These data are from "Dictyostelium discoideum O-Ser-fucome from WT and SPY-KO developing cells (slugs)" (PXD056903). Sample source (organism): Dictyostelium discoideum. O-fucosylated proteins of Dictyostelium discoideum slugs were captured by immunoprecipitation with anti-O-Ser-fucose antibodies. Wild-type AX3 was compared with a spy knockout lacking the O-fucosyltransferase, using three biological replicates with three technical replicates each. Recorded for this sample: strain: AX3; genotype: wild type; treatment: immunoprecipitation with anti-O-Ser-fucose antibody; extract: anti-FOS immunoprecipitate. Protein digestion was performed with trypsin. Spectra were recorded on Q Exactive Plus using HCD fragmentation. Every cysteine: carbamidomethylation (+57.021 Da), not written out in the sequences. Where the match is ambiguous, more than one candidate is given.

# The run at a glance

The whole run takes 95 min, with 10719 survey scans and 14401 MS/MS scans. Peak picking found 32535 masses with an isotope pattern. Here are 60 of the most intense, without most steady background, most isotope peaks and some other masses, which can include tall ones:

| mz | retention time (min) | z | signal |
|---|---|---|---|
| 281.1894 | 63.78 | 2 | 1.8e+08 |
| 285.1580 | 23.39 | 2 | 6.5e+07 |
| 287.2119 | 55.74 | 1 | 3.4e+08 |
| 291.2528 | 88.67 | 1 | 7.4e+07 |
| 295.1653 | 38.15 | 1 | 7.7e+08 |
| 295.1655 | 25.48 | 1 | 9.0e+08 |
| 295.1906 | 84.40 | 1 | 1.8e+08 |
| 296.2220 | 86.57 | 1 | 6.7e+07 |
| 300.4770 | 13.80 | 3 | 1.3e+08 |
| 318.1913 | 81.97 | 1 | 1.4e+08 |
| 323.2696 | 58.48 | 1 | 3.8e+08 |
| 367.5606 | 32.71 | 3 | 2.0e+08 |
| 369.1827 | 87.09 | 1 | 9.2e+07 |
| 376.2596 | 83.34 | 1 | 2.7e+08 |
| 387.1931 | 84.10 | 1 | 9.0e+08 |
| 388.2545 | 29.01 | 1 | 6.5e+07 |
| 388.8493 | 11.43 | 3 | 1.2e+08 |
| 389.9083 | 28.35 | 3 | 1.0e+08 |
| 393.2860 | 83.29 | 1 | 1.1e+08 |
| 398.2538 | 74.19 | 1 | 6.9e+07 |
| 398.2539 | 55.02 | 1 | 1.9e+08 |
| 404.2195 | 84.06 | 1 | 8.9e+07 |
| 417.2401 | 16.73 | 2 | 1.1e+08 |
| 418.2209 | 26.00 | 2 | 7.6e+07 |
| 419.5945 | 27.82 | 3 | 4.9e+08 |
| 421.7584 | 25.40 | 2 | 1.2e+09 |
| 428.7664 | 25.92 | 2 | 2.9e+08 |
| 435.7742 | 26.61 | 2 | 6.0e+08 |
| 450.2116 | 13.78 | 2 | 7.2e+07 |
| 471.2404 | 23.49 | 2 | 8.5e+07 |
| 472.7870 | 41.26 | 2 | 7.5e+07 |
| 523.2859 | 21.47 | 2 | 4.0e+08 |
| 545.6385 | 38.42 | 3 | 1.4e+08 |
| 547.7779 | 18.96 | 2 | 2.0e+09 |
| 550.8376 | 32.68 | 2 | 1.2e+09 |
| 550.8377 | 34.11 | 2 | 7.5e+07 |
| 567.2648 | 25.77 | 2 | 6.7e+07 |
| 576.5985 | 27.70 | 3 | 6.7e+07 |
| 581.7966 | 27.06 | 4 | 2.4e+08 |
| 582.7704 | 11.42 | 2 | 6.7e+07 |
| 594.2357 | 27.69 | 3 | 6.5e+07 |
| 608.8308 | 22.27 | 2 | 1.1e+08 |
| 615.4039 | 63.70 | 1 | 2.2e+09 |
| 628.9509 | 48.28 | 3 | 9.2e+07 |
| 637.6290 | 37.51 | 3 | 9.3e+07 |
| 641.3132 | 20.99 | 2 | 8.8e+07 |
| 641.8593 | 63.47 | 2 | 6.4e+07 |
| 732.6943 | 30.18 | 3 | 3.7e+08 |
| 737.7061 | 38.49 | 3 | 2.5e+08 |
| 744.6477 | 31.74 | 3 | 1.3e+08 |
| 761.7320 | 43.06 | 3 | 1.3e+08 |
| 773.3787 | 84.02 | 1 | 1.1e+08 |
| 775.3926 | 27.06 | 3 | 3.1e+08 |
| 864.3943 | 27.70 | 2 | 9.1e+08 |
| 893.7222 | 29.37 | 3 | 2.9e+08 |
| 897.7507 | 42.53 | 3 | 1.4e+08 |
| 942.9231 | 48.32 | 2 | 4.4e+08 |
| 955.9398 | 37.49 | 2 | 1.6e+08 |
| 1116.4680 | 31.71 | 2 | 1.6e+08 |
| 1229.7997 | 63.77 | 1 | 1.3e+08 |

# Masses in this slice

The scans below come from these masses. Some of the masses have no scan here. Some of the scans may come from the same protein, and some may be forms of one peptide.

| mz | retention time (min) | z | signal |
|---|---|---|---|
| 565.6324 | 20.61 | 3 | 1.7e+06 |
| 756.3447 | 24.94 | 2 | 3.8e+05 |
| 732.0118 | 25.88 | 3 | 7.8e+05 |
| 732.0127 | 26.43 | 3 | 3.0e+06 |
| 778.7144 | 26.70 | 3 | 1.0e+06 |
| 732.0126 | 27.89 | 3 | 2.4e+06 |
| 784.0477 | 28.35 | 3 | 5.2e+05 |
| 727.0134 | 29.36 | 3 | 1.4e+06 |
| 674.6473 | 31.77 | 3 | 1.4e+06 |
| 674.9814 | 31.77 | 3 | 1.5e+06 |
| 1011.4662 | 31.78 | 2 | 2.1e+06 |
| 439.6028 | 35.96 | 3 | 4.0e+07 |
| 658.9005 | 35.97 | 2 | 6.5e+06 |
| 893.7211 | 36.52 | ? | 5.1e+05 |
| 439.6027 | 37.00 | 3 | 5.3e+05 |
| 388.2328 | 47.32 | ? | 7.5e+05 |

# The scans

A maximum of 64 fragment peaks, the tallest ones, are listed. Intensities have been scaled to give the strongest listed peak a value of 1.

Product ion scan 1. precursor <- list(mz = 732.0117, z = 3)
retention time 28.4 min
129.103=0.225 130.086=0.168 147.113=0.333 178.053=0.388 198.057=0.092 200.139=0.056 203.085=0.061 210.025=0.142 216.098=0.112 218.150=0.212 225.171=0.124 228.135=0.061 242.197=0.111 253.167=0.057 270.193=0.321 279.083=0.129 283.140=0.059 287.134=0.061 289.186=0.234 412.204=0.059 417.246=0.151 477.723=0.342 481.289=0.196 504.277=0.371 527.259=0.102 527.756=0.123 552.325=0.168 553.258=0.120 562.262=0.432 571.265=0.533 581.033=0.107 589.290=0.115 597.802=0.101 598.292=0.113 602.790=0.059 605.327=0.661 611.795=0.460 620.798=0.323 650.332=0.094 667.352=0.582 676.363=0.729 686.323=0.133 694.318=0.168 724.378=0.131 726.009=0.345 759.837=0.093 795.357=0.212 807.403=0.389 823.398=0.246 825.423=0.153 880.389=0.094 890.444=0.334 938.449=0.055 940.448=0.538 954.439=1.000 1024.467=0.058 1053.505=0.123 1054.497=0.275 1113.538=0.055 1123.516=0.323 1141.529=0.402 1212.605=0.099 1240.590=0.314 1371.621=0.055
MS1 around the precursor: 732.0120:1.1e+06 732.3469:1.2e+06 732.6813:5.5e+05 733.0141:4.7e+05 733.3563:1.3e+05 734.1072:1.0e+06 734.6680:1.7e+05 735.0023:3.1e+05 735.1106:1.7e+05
Marked peaks: 147.11 -> y1 | 218.15 -> y2 | 289.19 -> y3 | 417.25 -> y4 | 504.28 -> y5 | 605.33 -> y6 | 676.36 -> y7 | 823.40 -> y8 | 412.20 -> y8²⁺ | 954.44 -> y9 | 477.72 -> y9²⁺ | 1053.51 -> y10 | 527.26 -> y10²⁺ | 270.19 -> b2 | 481.29 -> b4 | 552.33 -> b5 | 667.35 -> b6 | 724.38 -> b7 | 825.42 -> b8 | 940.45 -> b9 | 1054.50 -> b10 | 1141.53 -> b11 | 571.27 -> b11²⁺ | 1240.59 -> b12 | 620.80 -> b12²⁺ | 1371.62 -> b13 | 686.32 -> b13²⁺ | 759.84 -> b14²⁺ | 795.36 -> b15²⁺ | 1024.47 -> b20²⁺ | 129.10 -> y1-H2O | 130.09 -> y1-NH3 | 200.14 -> y2-H2O | 890.44 -> y9-CH4SO | 253.17 -> b2-NH3 | 650.33 -> b6-NH3 | 807.40 -> b8-H2O | 1123.52 -> b11-H2O | 562.26 -> b11-H2O²⁺ | 611.80 -> b12-H2O²⁺ | 880.39 -> b17-H2O²⁺ | 242.20 -> a2 | 1212.61 -> a12 | 726.01 -> prec-H2O³⁺ | 216.10 -> internal SQ | 279.08 -> internal MM(ox) | 283.14 -> internal PNA | 287.13 -> internal SQA | 527.76 -> y10²⁺ iso1
Sequence: RLPNADGTDNSVMM(ox)ATSQAAK (confidence 80%); else RLPNADGTDNSVM(ox)MATSQAAK (confidence 15%)
Source protein: Nuclear pore complex protein DDB_G0274915 (DDB_G0274915, Q555D2)

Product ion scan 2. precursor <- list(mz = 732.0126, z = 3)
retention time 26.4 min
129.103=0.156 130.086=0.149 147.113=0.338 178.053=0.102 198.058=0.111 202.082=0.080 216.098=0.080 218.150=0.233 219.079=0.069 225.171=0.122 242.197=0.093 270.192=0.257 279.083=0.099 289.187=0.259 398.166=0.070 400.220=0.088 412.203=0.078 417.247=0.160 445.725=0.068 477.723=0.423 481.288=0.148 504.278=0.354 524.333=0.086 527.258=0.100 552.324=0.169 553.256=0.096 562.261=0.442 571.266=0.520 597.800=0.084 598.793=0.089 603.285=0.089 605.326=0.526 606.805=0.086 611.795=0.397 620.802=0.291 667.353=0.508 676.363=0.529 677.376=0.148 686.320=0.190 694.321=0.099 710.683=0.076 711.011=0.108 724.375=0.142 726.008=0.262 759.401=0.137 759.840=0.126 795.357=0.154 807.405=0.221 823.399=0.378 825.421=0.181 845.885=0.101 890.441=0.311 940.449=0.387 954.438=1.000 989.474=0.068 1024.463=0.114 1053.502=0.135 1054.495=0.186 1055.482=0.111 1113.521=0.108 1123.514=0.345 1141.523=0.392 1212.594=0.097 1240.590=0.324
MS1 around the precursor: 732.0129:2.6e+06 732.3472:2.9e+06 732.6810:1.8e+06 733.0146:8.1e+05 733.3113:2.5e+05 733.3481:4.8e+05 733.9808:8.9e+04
Marked peaks: 147.11 -> y1 | 218.15 -> y2 | 289.19 -> y3 | 417.25 -> y4 | 504.28 -> y5 | 605.33 -> y6 | 676.36 -> y7 | 823.40 -> y8 | 412.20 -> y8²⁺ | 954.44 -> y9 | 477.72 -> y9²⁺ | 1053.50 -> y10 | 527.26 -> y10²⁺ | 270.19 -> b2 | 481.29 -> b4 | 552.32 -> b5 | 667.35 -> b6 | 724.38 -> b7 | 825.42 -> b8 | 940.45 -> b9 | 1054.50 -> b10 | 1141.52 -> b11 | 571.27 -> b11²⁺ | 1240.59 -> b12 | 620.80 -> b12²⁺ | 686.32 -> b13²⁺ | 759.84 -> b14²⁺ | 795.36 -> b15²⁺ | 845.89 -> b16²⁺ | 1024.46 -> b20²⁺ | 129.10 -> y1-H2O | 130.09 -> y1-NH3 | 400.22 -> y4-NH3 | 759.40 -> y8-CH4SO | 890.44 -> y9-CH4SO | 445.73 -> y9-CH4SO²⁺ | 807.41 -> b8-H2O | 1123.51 -> b11-H2O | 562.26 -> b11-H2O²⁺ | 611.80 -> b12-H2O²⁺ | 242.20 -> a2 | 524.33 -> a5 | 1212.59 -> a12 | 710.68 -> prec-CH4SO³⁺ | 726.01 -> prec-H2O³⁺ | 202.08 -> internal NS | 216.10 -> internal SQ | 219.08 -> internal M(ox)A | 279.08 -> internal MM(ox) | 398.17 -> internal PNAD | 711.01 -> prec-CH4SO³⁺ iso1
Sequence: RLPNADGTDNSVMM(ox)ATSQAAK (confidence 95%)
Source protein: Nuclear pore complex protein DDB_G0274915 (DDB_G0274915, Q555D2)

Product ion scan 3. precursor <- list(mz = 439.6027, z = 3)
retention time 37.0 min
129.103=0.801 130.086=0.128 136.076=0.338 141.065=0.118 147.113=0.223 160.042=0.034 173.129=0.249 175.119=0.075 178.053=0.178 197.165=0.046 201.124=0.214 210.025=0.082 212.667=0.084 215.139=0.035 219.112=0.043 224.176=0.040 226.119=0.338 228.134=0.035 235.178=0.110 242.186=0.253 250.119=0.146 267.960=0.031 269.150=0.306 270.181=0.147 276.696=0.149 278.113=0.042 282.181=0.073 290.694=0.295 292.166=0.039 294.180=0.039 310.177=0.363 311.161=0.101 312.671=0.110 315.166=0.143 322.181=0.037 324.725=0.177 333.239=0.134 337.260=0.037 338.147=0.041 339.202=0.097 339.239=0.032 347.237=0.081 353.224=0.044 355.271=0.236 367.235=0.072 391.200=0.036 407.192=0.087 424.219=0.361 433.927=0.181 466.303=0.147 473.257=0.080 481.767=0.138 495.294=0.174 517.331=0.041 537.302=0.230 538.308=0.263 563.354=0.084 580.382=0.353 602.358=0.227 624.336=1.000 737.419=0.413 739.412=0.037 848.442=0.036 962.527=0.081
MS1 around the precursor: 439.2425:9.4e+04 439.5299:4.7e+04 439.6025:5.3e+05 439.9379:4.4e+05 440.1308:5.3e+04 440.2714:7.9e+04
Marked peaks: 147.11 -> y1 | 310.18 -> y2 | 424.22 -> y3 | 537.30 -> y4 | 624.34 -> y5 | 312.67 -> y5²⁺ | 737.42 -> y6 | 962.53 -> y8 | 481.77 -> y8²⁺ | 538.31 -> y9²⁺ | 602.36 -> y10²⁺ | 242.19 -> b2 | 355.27 -> b3 | 580.38 -> b5 | 290.69 -> b5²⁺ | 347.24 -> b6²⁺ | 129.10 -> y1-H2O | 130.09 -> y1-NH3 | 292.17 -> y2-H2O | 407.19 -> y3-NH3 | 473.26 -> y8-NH3²⁺ | 224.18 -> b2-H2O | 337.26 -> b3-H2O | 563.35 -> b5-NH3 | 282.18 -> b5-NH3²⁺ | 433.93 -> prec-NH3³⁺ | 173.13 -> internal IS-CO | 201.12 -> internal IS | 226.12 -> internal PQ | 228.13 -> internal IN | 250.12 -> internal NY-CO | 278.11 -> internal NY | 315.17 -> internal SIN | 339.20 -> internal IPQ | 339.24 -> internal KIP | 391.20 -> internal INY | 136.08 -> Y immonium
Sequence: IKIPQISINYK (confidence 99%)
Source protein: Nuclear pore complex protein DDB_G0274915 (DDB_G0274915, Q555D2)

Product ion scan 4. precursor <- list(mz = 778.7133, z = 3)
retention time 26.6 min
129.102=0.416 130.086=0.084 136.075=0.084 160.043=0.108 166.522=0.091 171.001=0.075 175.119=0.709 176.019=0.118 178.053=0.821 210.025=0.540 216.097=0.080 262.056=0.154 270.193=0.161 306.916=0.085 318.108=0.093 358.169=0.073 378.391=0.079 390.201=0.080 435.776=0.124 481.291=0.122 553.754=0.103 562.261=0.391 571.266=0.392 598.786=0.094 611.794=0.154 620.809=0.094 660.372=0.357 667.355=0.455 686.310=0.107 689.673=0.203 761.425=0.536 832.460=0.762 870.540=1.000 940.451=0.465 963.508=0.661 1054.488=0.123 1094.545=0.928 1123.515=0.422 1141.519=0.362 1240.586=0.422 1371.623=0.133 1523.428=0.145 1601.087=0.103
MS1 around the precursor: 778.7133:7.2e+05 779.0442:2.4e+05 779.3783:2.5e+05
Against scan 2, the neutral mass is about 140.10 Da heavier. The peaks in common include that scan's b6, b9, b10, b11, b11²⁺, b12, b12²⁺ and b13²⁺. Shifted by that mass: scan 2's y8 to 963.51 (y9 here), y9 to 1094.55 (y10 here).
Marked peaks: 175.12 -> y1 | 660.37 -> y6 | 761.43 -> y7 | 832.46 -> y8 | 963.51 -> y9 | 1094.55 -> y10 | 270.19 -> b2 | 481.29 -> b4 | 667.36 -> b6 | 940.45 -> b9 | 1054.49 -> b10 | 1141.52 -> b11 | 571.27 -> b11²⁺ | 1240.59 -> b12 | 620.81 -> b12²⁺ | 1371.62 -> b13 | 686.31 -> b13²⁺ | 1123.52 -> b11-H2O | 562.26 -> b11-H2O²⁺ | 611.79 -> b12-H2O²⁺ | 216.10 -> internal SQ
Sequence: RLPNADGTDNSVMMATSQAAKR (confidence 99%)
Source protein: Nuclear pore complex protein DDB_G0274915 (DDB_G0274915, Q555D2)

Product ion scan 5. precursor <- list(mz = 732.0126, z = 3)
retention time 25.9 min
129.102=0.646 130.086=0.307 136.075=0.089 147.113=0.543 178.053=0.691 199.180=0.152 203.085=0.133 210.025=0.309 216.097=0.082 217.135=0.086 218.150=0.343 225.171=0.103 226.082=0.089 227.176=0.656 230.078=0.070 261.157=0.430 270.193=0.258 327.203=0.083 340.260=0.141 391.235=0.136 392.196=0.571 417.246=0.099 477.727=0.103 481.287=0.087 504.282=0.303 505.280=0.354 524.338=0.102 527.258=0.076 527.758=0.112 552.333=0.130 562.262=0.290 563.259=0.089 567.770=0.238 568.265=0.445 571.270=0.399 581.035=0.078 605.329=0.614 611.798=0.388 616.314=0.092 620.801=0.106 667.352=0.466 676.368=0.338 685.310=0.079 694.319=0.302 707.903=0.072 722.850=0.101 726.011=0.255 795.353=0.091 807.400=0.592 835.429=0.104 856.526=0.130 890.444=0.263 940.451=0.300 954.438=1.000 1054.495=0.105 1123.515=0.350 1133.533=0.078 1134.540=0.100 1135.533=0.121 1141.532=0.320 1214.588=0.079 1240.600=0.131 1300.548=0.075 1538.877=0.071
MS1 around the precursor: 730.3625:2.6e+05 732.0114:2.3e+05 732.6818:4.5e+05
Same precursor as scan 2. A modification may sit on another residue here, which would move the fragments between the two sites. Shared peaks include scan 2's y2, y4, y5, y6, y7, y9, y9²⁺ and y10²⁺.
Marked peaks: 147.11 -> y1 | 218.15 -> y2 | 417.25 -> y4 | 504.28 -> y5 | 605.33 -> y6 | 676.37 -> y7 | 807.40 -> y8 | 954.44 -> y9 | 477.73 -> y9²⁺ | 527.26 -> y10²⁺ | 685.31 -> y13²⁺ | 270.19 -> b2 | 481.29 -> b4 | 552.33 -> b5 | 667.35 -> b6 | 940.45 -> b9 | 1054.50 -> b10 | 527.76 -> b10²⁺ | 1141.53 -> b11 | 571.27 -> b11²⁺ | 1240.60 -> b12 | 620.80 -> b12²⁺ | 694.32 -> b13²⁺ | 795.35 -> b15²⁺ | 129.10 -> y1-H2O | 130.09 -> y1-NH3 | 890.44 -> y9-CH4SO | 1123.52 -> b11-H2O | 562.26 -> b11-H2O²⁺ | 611.80 -> b12-H2O²⁺ | 726.01 -> prec-H2O³⁺ | 203.09 -> internal MA | 216.10 -> internal SQ | 230.08 -> internal DN
Sequence: RLPNADGTDNSVM(ox)MATSQAAK (confidence 98%)
Source protein: Nuclear pore complex protein DDB_G0274915 (DDB_G0274915, Q555D2)

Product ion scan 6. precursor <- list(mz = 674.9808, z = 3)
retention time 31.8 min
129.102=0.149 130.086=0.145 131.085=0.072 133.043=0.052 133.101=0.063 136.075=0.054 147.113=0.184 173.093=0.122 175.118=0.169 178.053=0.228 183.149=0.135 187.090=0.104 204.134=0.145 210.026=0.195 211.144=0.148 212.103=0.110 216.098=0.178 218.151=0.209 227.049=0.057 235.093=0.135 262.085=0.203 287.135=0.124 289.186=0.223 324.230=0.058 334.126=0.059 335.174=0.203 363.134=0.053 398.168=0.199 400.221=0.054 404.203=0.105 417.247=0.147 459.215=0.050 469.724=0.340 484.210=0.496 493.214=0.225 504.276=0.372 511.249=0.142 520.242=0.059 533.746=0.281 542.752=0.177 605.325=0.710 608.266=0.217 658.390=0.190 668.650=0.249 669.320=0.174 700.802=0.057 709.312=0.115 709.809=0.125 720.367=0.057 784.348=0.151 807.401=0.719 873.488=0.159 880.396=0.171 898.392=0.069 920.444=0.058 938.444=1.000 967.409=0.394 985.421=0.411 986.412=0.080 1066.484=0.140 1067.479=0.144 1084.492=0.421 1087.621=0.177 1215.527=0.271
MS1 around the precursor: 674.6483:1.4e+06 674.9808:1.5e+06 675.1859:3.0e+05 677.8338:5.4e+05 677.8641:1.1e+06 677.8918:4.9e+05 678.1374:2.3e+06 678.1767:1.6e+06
Marked peaks: 147.11 -> y1 | 218.15 -> y2 | 289.19 -> y3 | 417.25 -> y4 | 504.28 -> y5 | 605.33 -> y6 | 807.40 -> y8 | 404.20 -> y8²⁺ | 938.44 -> y9 | 469.72 -> y9²⁺ | 211.14 -> b2 | 511.25 -> b5 | 669.32 -> b7 | 784.35 -> b8 | 898.39 -> b9 | 985.42 -> b10 | 1084.49 -> b11 | 1215.53 -> b12 | 129.10 -> y1-H2O | 130.09 -> y1-NH3 | 400.22 -> y4-NH3 | 920.44 -> y9-H2O | 967.41 -> b10-H2O | 1066.48 -> b11-H2O | 183.15 -> a2 | 668.65 -> prec-H2O³⁺ | 173.09 -> internal AT | 212.10 -> internal PN | 216.10 -> internal SQ | 287.14 -> internal SQA | 334.13 -> internal MMA | 398.17 -> internal PNAD | 1067.48 -> b11-H2O iso1
Sequence: LPNADGTDNSVMMATSQAAK via the M+1 peak (confidence 85%); else PLNADGTDNSVMMATSQAAK via the M+1 peak (confidence 15%)
Source protein: Nuclear pore complex protein DDB_G0274915 (DDB_G0274915, Q555D2)

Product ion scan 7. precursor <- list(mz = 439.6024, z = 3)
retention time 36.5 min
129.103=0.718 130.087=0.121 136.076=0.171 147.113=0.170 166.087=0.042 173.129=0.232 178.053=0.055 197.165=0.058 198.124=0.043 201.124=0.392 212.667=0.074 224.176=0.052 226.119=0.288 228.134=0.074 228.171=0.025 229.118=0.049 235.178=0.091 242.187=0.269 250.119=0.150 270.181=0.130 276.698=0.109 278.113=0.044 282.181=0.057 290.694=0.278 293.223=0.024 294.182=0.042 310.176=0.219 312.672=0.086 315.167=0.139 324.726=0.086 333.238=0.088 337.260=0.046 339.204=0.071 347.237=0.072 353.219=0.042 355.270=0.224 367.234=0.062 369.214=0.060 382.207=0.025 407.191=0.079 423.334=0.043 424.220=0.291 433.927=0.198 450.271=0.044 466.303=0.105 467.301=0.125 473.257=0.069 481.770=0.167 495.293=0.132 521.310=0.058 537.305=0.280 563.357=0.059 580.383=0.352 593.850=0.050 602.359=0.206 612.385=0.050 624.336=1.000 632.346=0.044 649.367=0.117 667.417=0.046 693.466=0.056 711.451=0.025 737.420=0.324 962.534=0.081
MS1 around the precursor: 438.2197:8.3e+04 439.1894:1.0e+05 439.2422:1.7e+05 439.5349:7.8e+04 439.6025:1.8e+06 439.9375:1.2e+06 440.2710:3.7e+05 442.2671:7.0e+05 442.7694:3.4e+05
Same precursor as scan 3. Shared peaks include that scan's y3, y4, y5, y5²⁺, y6, y8, y8²⁺ and y10²⁺.
Marked peaks: 147.11 -> y1 | 310.18 -> y2 | 424.22 -> y3 | 537.31 -> y4 | 624.34 -> y5 | 312.67 -> y5²⁺ | 737.42 -> y6 | 369.21 -> y6²⁺ | 962.53 -> y8 | 481.77 -> y8²⁺ | 602.36 -> y10²⁺ | 242.19 -> b2 | 355.27 -> b3 | 580.38 -> b5 | 290.69 -> b5²⁺ | 693.47 -> b6 | 347.24 -> b6²⁺ | 129.10 -> y1-H2O | 130.09 -> y1-NH3 | 407.19 -> y3-NH3 | 473.26 -> y8-NH3²⁺ | 593.85 -> y10-NH3²⁺ | 224.18 -> b2-H2O | 337.26 -> b3-H2O | 563.36 -> b5-NH3 | 282.18 -> b5-NH3²⁺ | 433.93 -> prec-NH3³⁺ | 173.13 -> internal IS-CO | 198.12 -> internal PQ-CO | 201.12 -> internal IS | 226.12 -> internal PQ | 228.13 -> internal IN | 250.12 -> internal NY-CO | 278.11 -> internal NY | 315.17 -> internal SIN | 339.20 -> internal IPQ | 467.30 -> internal KIPQ | 136.08 -> Y immonium
Sequence: IKIPQISINYK (confidence 99%)
Source protein: Nuclear pore complex protein DDB_G0274915 (DDB_G0274915, Q555D2)

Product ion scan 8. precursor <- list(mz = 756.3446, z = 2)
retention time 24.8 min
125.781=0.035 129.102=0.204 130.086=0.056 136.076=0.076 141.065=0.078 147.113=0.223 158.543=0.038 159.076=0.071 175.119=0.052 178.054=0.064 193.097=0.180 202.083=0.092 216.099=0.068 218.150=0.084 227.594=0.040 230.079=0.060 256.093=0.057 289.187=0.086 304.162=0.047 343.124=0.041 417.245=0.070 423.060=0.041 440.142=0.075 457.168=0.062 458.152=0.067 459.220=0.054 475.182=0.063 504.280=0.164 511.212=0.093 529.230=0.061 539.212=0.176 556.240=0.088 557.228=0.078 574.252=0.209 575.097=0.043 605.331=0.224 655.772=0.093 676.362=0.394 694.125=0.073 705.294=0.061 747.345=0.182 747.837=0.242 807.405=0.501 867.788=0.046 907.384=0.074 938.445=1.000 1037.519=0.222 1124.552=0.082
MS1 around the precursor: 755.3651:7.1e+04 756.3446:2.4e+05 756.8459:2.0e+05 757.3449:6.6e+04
Relative to scan 2, this peptide measures about 682.34 Da lighter. Shared peaks include that scan's y1, y2, y3, y4, y5, y6 and y7.
Marked peaks: 147.11 -> y1 | 218.15 -> y2 | 289.19 -> y3 | 417.25 -> y4 | 504.28 -> y5 | 605.33 -> y6 | 676.36 -> y7 | 807.41 -> y8 | 938.45 -> y9 | 1037.52 -> y10 | 1124.55 -> y11 | 159.08 -> b2 | 475.18 -> b5 | 574.25 -> b6 | 705.29 -> b7 | 129.10 -> y1-H2O | 130.09 -> y1-NH3 | 141.07 -> b2-H2O | 256.09 -> b3-H2O | 457.17 -> b5-H2O | 458.15 -> b5-NH3 | 556.24 -> b6-H2O | 557.23 -> b6-NH3 | 747.35 -> prec-H2O²⁺ | 747.84 -> prec-NH3²⁺ | 202.08 -> internal NS | 216.10 -> internal SQ | 230.08 -> internal DN
Sequence: GTDNSVMMATSQAAK (confidence 99%)
Source protein: Nuclear pore complex protein DDB_G0274915 (DDB_G0274915, Q555D2)

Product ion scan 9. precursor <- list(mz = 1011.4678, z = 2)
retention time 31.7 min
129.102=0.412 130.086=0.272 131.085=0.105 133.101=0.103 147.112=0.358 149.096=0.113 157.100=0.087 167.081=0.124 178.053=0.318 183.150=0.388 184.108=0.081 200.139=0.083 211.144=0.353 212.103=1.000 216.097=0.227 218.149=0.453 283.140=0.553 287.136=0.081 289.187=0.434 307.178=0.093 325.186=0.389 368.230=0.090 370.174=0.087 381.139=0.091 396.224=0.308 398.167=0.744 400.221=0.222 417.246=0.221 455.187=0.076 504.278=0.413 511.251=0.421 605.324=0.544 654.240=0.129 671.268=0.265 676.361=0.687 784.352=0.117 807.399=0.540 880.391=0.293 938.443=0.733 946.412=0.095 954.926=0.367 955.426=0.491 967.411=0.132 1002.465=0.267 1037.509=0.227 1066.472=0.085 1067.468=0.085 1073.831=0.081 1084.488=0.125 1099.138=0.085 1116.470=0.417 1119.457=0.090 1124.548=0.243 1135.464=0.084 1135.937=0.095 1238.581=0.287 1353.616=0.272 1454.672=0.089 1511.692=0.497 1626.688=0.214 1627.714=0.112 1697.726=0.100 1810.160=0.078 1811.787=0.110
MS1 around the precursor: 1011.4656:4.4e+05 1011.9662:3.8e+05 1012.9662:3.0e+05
Compared with scan 8, this peptide measures about 510.25 Da heavier. Recurring here: that scan's y4, y5, y6, y7, y8, y9, y10 and y11. Moved by the same mass: that scan's b6 to 1084.49 (b11 here).
Marked peaks: 147.11 -> y1 | 218.15 -> y2 | 289.19 -> y3 | 417.25 -> y4 | 504.28 -> y5 | 605.32 -> y6 | 676.36 -> y7 | 807.40 -> y8 | 938.44 -> y9 | 1037.51 -> y10 | 1124.55 -> y11 | 1238.58 -> y12 | 1353.62 -> y13 | 1454.67 -> y14 | 1511.69 -> y15 | 1626.69 -> y16 | 1697.73 -> y17 | 1811.79 -> y18 | 954.93 -> y19²⁺ | 211.14 -> b2 | 325.19 -> b3 | 396.22 -> b4 | 511.25 -> b5 | 784.35 -> b8 | 1084.49 -> b11 | 129.10 -> y1-H2O | 130.09 -> y1-NH3 | 200.14 -> y2-H2O | 400.22 -> y4-NH3 | 946.41 -> y19-NH3²⁺ | 307.18 -> b3-H2O | 880.39 -> b9-H2O | 967.41 -> b10-H2O | 1066.47 -> b11-H2O | 1067.47 -> b11-NH3 | 183.15 -> a2 | 368.23 -> a4 | 1002.47 -> prec-H2O²⁺ | 184.11 -> internal PN-CO | 212.10 -> internal PN | 216.10 -> internal SQ | 283.14 -> internal PNA | 287.14 -> internal SQA | 398.17 -> internal PNAD | 455.19 -> internal PNADG | 955.43 -> y19²⁺ iso1
Sequence: LPNADGTDNSVMMATSQAAK (confidence 99%)
Source protein: Nuclear pore complex protein DDB_G0274915 (DDB_G0274915, Q555D2)

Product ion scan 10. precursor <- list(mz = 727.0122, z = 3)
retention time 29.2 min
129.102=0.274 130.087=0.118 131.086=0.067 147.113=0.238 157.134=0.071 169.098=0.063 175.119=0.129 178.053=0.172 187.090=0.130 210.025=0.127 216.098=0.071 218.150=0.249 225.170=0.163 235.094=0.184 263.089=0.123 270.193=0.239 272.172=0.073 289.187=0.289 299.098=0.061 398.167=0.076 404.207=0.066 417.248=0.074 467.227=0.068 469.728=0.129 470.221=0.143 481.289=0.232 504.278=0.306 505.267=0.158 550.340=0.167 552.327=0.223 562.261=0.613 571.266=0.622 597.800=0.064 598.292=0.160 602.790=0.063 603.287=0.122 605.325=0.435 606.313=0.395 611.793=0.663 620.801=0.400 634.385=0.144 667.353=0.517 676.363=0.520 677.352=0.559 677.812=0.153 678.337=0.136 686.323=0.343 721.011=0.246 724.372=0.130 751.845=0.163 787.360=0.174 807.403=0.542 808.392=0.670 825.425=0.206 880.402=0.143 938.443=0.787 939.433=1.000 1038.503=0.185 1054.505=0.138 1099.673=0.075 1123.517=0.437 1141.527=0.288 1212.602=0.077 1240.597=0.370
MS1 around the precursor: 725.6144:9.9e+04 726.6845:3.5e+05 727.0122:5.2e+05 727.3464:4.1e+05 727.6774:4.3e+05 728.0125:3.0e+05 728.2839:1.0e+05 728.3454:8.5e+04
Marked peaks: 147.11 -> y1 | 218.15 -> y2 | 289.19 -> y3 | 417.25 -> y4 | 504.28 -> y5 | 605.33 -> y6 | 676.36 -> y7 | 807.40 -> y8 | 404.21 -> y8²⁺ | 938.44 -> y9 | 469.73 -> y9²⁺ | 270.19 -> b2 | 481.29 -> b4 | 552.33 -> b5 | 667.35 -> b6 | 724.37 -> b7 | 825.43 -> b8 | 1054.51 -> b10 | 1141.53 -> b11 | 571.27 -> b11²⁺ | 1240.60 -> b12 | 620.80 -> b12²⁺ | 686.32 -> b13²⁺ | 751.85 -> b14²⁺ | 787.36 -> b15²⁺ | 129.10 -> y1-H2O | 130.09 -> y1-NH3 | 175.12 -> b3-H2O²⁺ | 808.39 -> b8-NH3 | 1123.52 -> b11-H2O | 562.26 -> b11-H2O²⁺ | 611.79 -> b12-H2O²⁺ | 677.81 -> b13-NH3²⁺ | 1212.60 -> a12 | 721.01 -> prec-NH3³⁺ | 216.10 -> internal SQ | 235.09 -> internal MM-CO | 263.09 -> internal MM | 398.17 -> internal PNAD
Sequence: RLPNADGTDNSVMMATSQAAK via the M+1 peak (confidence 65%); else RLPNADGTDNSVMMATSQ(deam)AAK (confidence 20%)
Source protein: Nuclear pore complex protein DDB_G0274915 (DDB_G0274915, Q555D2)

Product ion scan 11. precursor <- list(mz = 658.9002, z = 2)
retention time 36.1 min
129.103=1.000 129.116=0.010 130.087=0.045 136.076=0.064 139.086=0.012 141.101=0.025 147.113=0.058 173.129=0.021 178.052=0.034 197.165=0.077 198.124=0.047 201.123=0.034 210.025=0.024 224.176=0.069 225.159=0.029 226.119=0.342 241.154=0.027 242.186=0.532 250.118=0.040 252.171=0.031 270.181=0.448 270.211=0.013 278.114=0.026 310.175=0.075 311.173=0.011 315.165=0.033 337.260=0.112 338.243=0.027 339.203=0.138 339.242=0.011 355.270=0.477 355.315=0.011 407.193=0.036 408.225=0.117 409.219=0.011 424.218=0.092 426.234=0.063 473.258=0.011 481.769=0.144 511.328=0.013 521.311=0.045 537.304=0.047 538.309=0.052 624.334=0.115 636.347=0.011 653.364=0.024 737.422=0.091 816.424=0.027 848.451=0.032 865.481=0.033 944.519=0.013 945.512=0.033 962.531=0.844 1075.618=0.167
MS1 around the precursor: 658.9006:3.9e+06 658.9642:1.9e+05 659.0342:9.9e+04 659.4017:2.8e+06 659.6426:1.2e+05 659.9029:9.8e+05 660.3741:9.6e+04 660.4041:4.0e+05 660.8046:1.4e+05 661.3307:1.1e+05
Same neutral mass as scan 3, at another charge. The peaks in common include that scan's y2, y3, y4, y5, y6, y8, y8²⁺ and y9²⁺.
Marked peaks: 147.11 -> y1 | 310.18 -> y2 | 424.22 -> y3 | 537.30 -> y4 | 624.33 -> y5 | 737.42 -> y6 | 865.48 -> y7 | 962.53 -> y8 | 481.77 -> y8²⁺ | 1075.62 -> y9 | 538.31 -> y9²⁺ | 242.19 -> b2 | 355.27 -> b3 | 129.10 -> y1-H2O | 130.09 -> y1-NH3 | 407.19 -> y3-NH3 | 848.45 -> y7-NH3 | 944.52 -> y8-H2O | 945.51 -> y8-NH3 | 473.26 -> y8-NH3²⁺ | 224.18 -> b2-H2O | 225.16 -> b2-NH3 | 337.26 -> b3-H2O | 338.24 -> b3-NH3 | 173.13 -> internal IS-CO | 198.12 -> internal PQ-CO | 201.12 -> internal IS | 226.12 -> internal PQ | 250.12 -> internal NY-CO | 278.11 -> internal NY | 315.17 -> internal SIN | 339.20 -> internal IPQ | 426.23 -> internal PQIS | 653.36 -> internal PQISIN | 136.08 -> Y immonium
Sequence: IKIPQISINYK (confidence 99%)
Source protein: Nuclear pore complex protein DDB_G0274915 (DDB_G0274915, Q555D2)

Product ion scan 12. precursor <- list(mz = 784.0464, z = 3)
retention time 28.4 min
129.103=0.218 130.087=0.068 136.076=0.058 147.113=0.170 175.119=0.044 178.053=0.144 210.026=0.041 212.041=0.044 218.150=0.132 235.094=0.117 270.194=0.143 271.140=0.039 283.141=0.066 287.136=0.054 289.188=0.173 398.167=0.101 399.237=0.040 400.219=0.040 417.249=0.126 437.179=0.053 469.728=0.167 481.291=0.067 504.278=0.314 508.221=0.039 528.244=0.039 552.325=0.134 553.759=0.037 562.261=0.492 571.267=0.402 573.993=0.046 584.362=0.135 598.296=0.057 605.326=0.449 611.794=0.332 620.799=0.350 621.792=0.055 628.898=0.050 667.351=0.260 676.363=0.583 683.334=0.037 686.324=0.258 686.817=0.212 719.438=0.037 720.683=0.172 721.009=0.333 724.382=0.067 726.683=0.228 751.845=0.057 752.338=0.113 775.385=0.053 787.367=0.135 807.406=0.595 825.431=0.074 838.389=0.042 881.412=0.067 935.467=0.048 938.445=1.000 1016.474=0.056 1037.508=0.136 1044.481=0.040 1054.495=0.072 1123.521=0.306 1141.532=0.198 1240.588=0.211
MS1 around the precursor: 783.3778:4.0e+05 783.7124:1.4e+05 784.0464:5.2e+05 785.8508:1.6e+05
Relative to scan 4, the neutral mass is about 16.00 Da heavier. Recurring here: scan 4's b6, b10, b11, b11²⁺, b12, b12²⁺, b13²⁺ and y1.
Marked peaks: 175.12 -> y1 | 270.19 -> b2 | 481.29 -> b4 | 552.33 -> b5 | 667.35 -> b6 | 724.38 -> b7 | 825.43 -> b8 | 1054.50 -> b10 | 1141.53 -> b11 | 571.27 -> b11²⁺ | 1240.59 -> b12 | 620.80 -> b12²⁺ | 686.32 -> b13²⁺ | 807.41 -> b8-H2O | 1123.52 -> b11-H2O | 562.26 -> b11-H2O²⁺ | 611.79 -> b12-H2O²⁺ | 271.14 -> internal QAA | 283.14 -> internal PNA | 287.14 -> internal SQA | 398.17 -> internal PNAD | 399.24 -> internal QAAK
Sequence: RLPNADGTDNSVMM(ox)ATSQAAKR (confidence 90%); else RLPNADGTDNSVM(ox)MATSQAAKR (confidence 5%)
Source protein: Nuclear pore complex protein DDB_G0274915 (DDB_G0274915, Q555D2)

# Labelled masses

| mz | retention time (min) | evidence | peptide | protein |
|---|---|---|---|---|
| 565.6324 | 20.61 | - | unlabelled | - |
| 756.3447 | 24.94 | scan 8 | GTDNSVMMATSQAAK | DDB_G0274915 |
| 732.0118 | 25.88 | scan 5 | RLPNADGTDNSVM(ox)MATSQAAK | DDB_G0274915 |
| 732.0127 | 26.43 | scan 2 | RLPNADGTDNSVMM(ox)ATSQAAK | DDB_G0274915 |
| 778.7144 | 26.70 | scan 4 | RLPNADGTDNSVMMATSQAAKR | DDB_G0274915 |
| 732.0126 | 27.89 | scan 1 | RLPNADGTDNSVMM(ox)ATSQAAK (site uncertain) | DDB_G0274915 |
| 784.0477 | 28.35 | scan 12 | RLPNADGTDNSVMM(ox)ATSQAAKR (site uncertain) | DDB_G0274915 |
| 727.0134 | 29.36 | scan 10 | RLPNADGTDNSVMMATSQAAK via the M+1 peak (uncertain) | DDB_G0274915 |
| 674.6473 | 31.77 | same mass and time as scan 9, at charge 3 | LPNADGTDNSVMMATSQAAK | DDB_G0274915 |
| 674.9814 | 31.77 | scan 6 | LPNADGTDNSVMMATSQAAK via the M+1 peak | DDB_G0274915 |
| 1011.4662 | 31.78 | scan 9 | LPNADGTDNSVMMATSQAAK | DDB_G0274915 |
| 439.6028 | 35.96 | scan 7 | IKIPQISINYK | DDB_G0274915 |
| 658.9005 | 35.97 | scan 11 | IKIPQISINYK | DDB_G0274915 |
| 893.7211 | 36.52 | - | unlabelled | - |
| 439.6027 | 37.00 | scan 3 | IKIPQISINYK | DDB_G0274915 |
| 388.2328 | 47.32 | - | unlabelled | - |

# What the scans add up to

- Scans 1, 2, 3, 4, 5, 6, 7, 8, 9, 10, 11 and 12: 5 peptides of Nuclear pore complex protein DDB_G0274915 (DDB_G0274915, Q555D2). These scans cover residues 362-383 and 431-441 of its 1839 residues.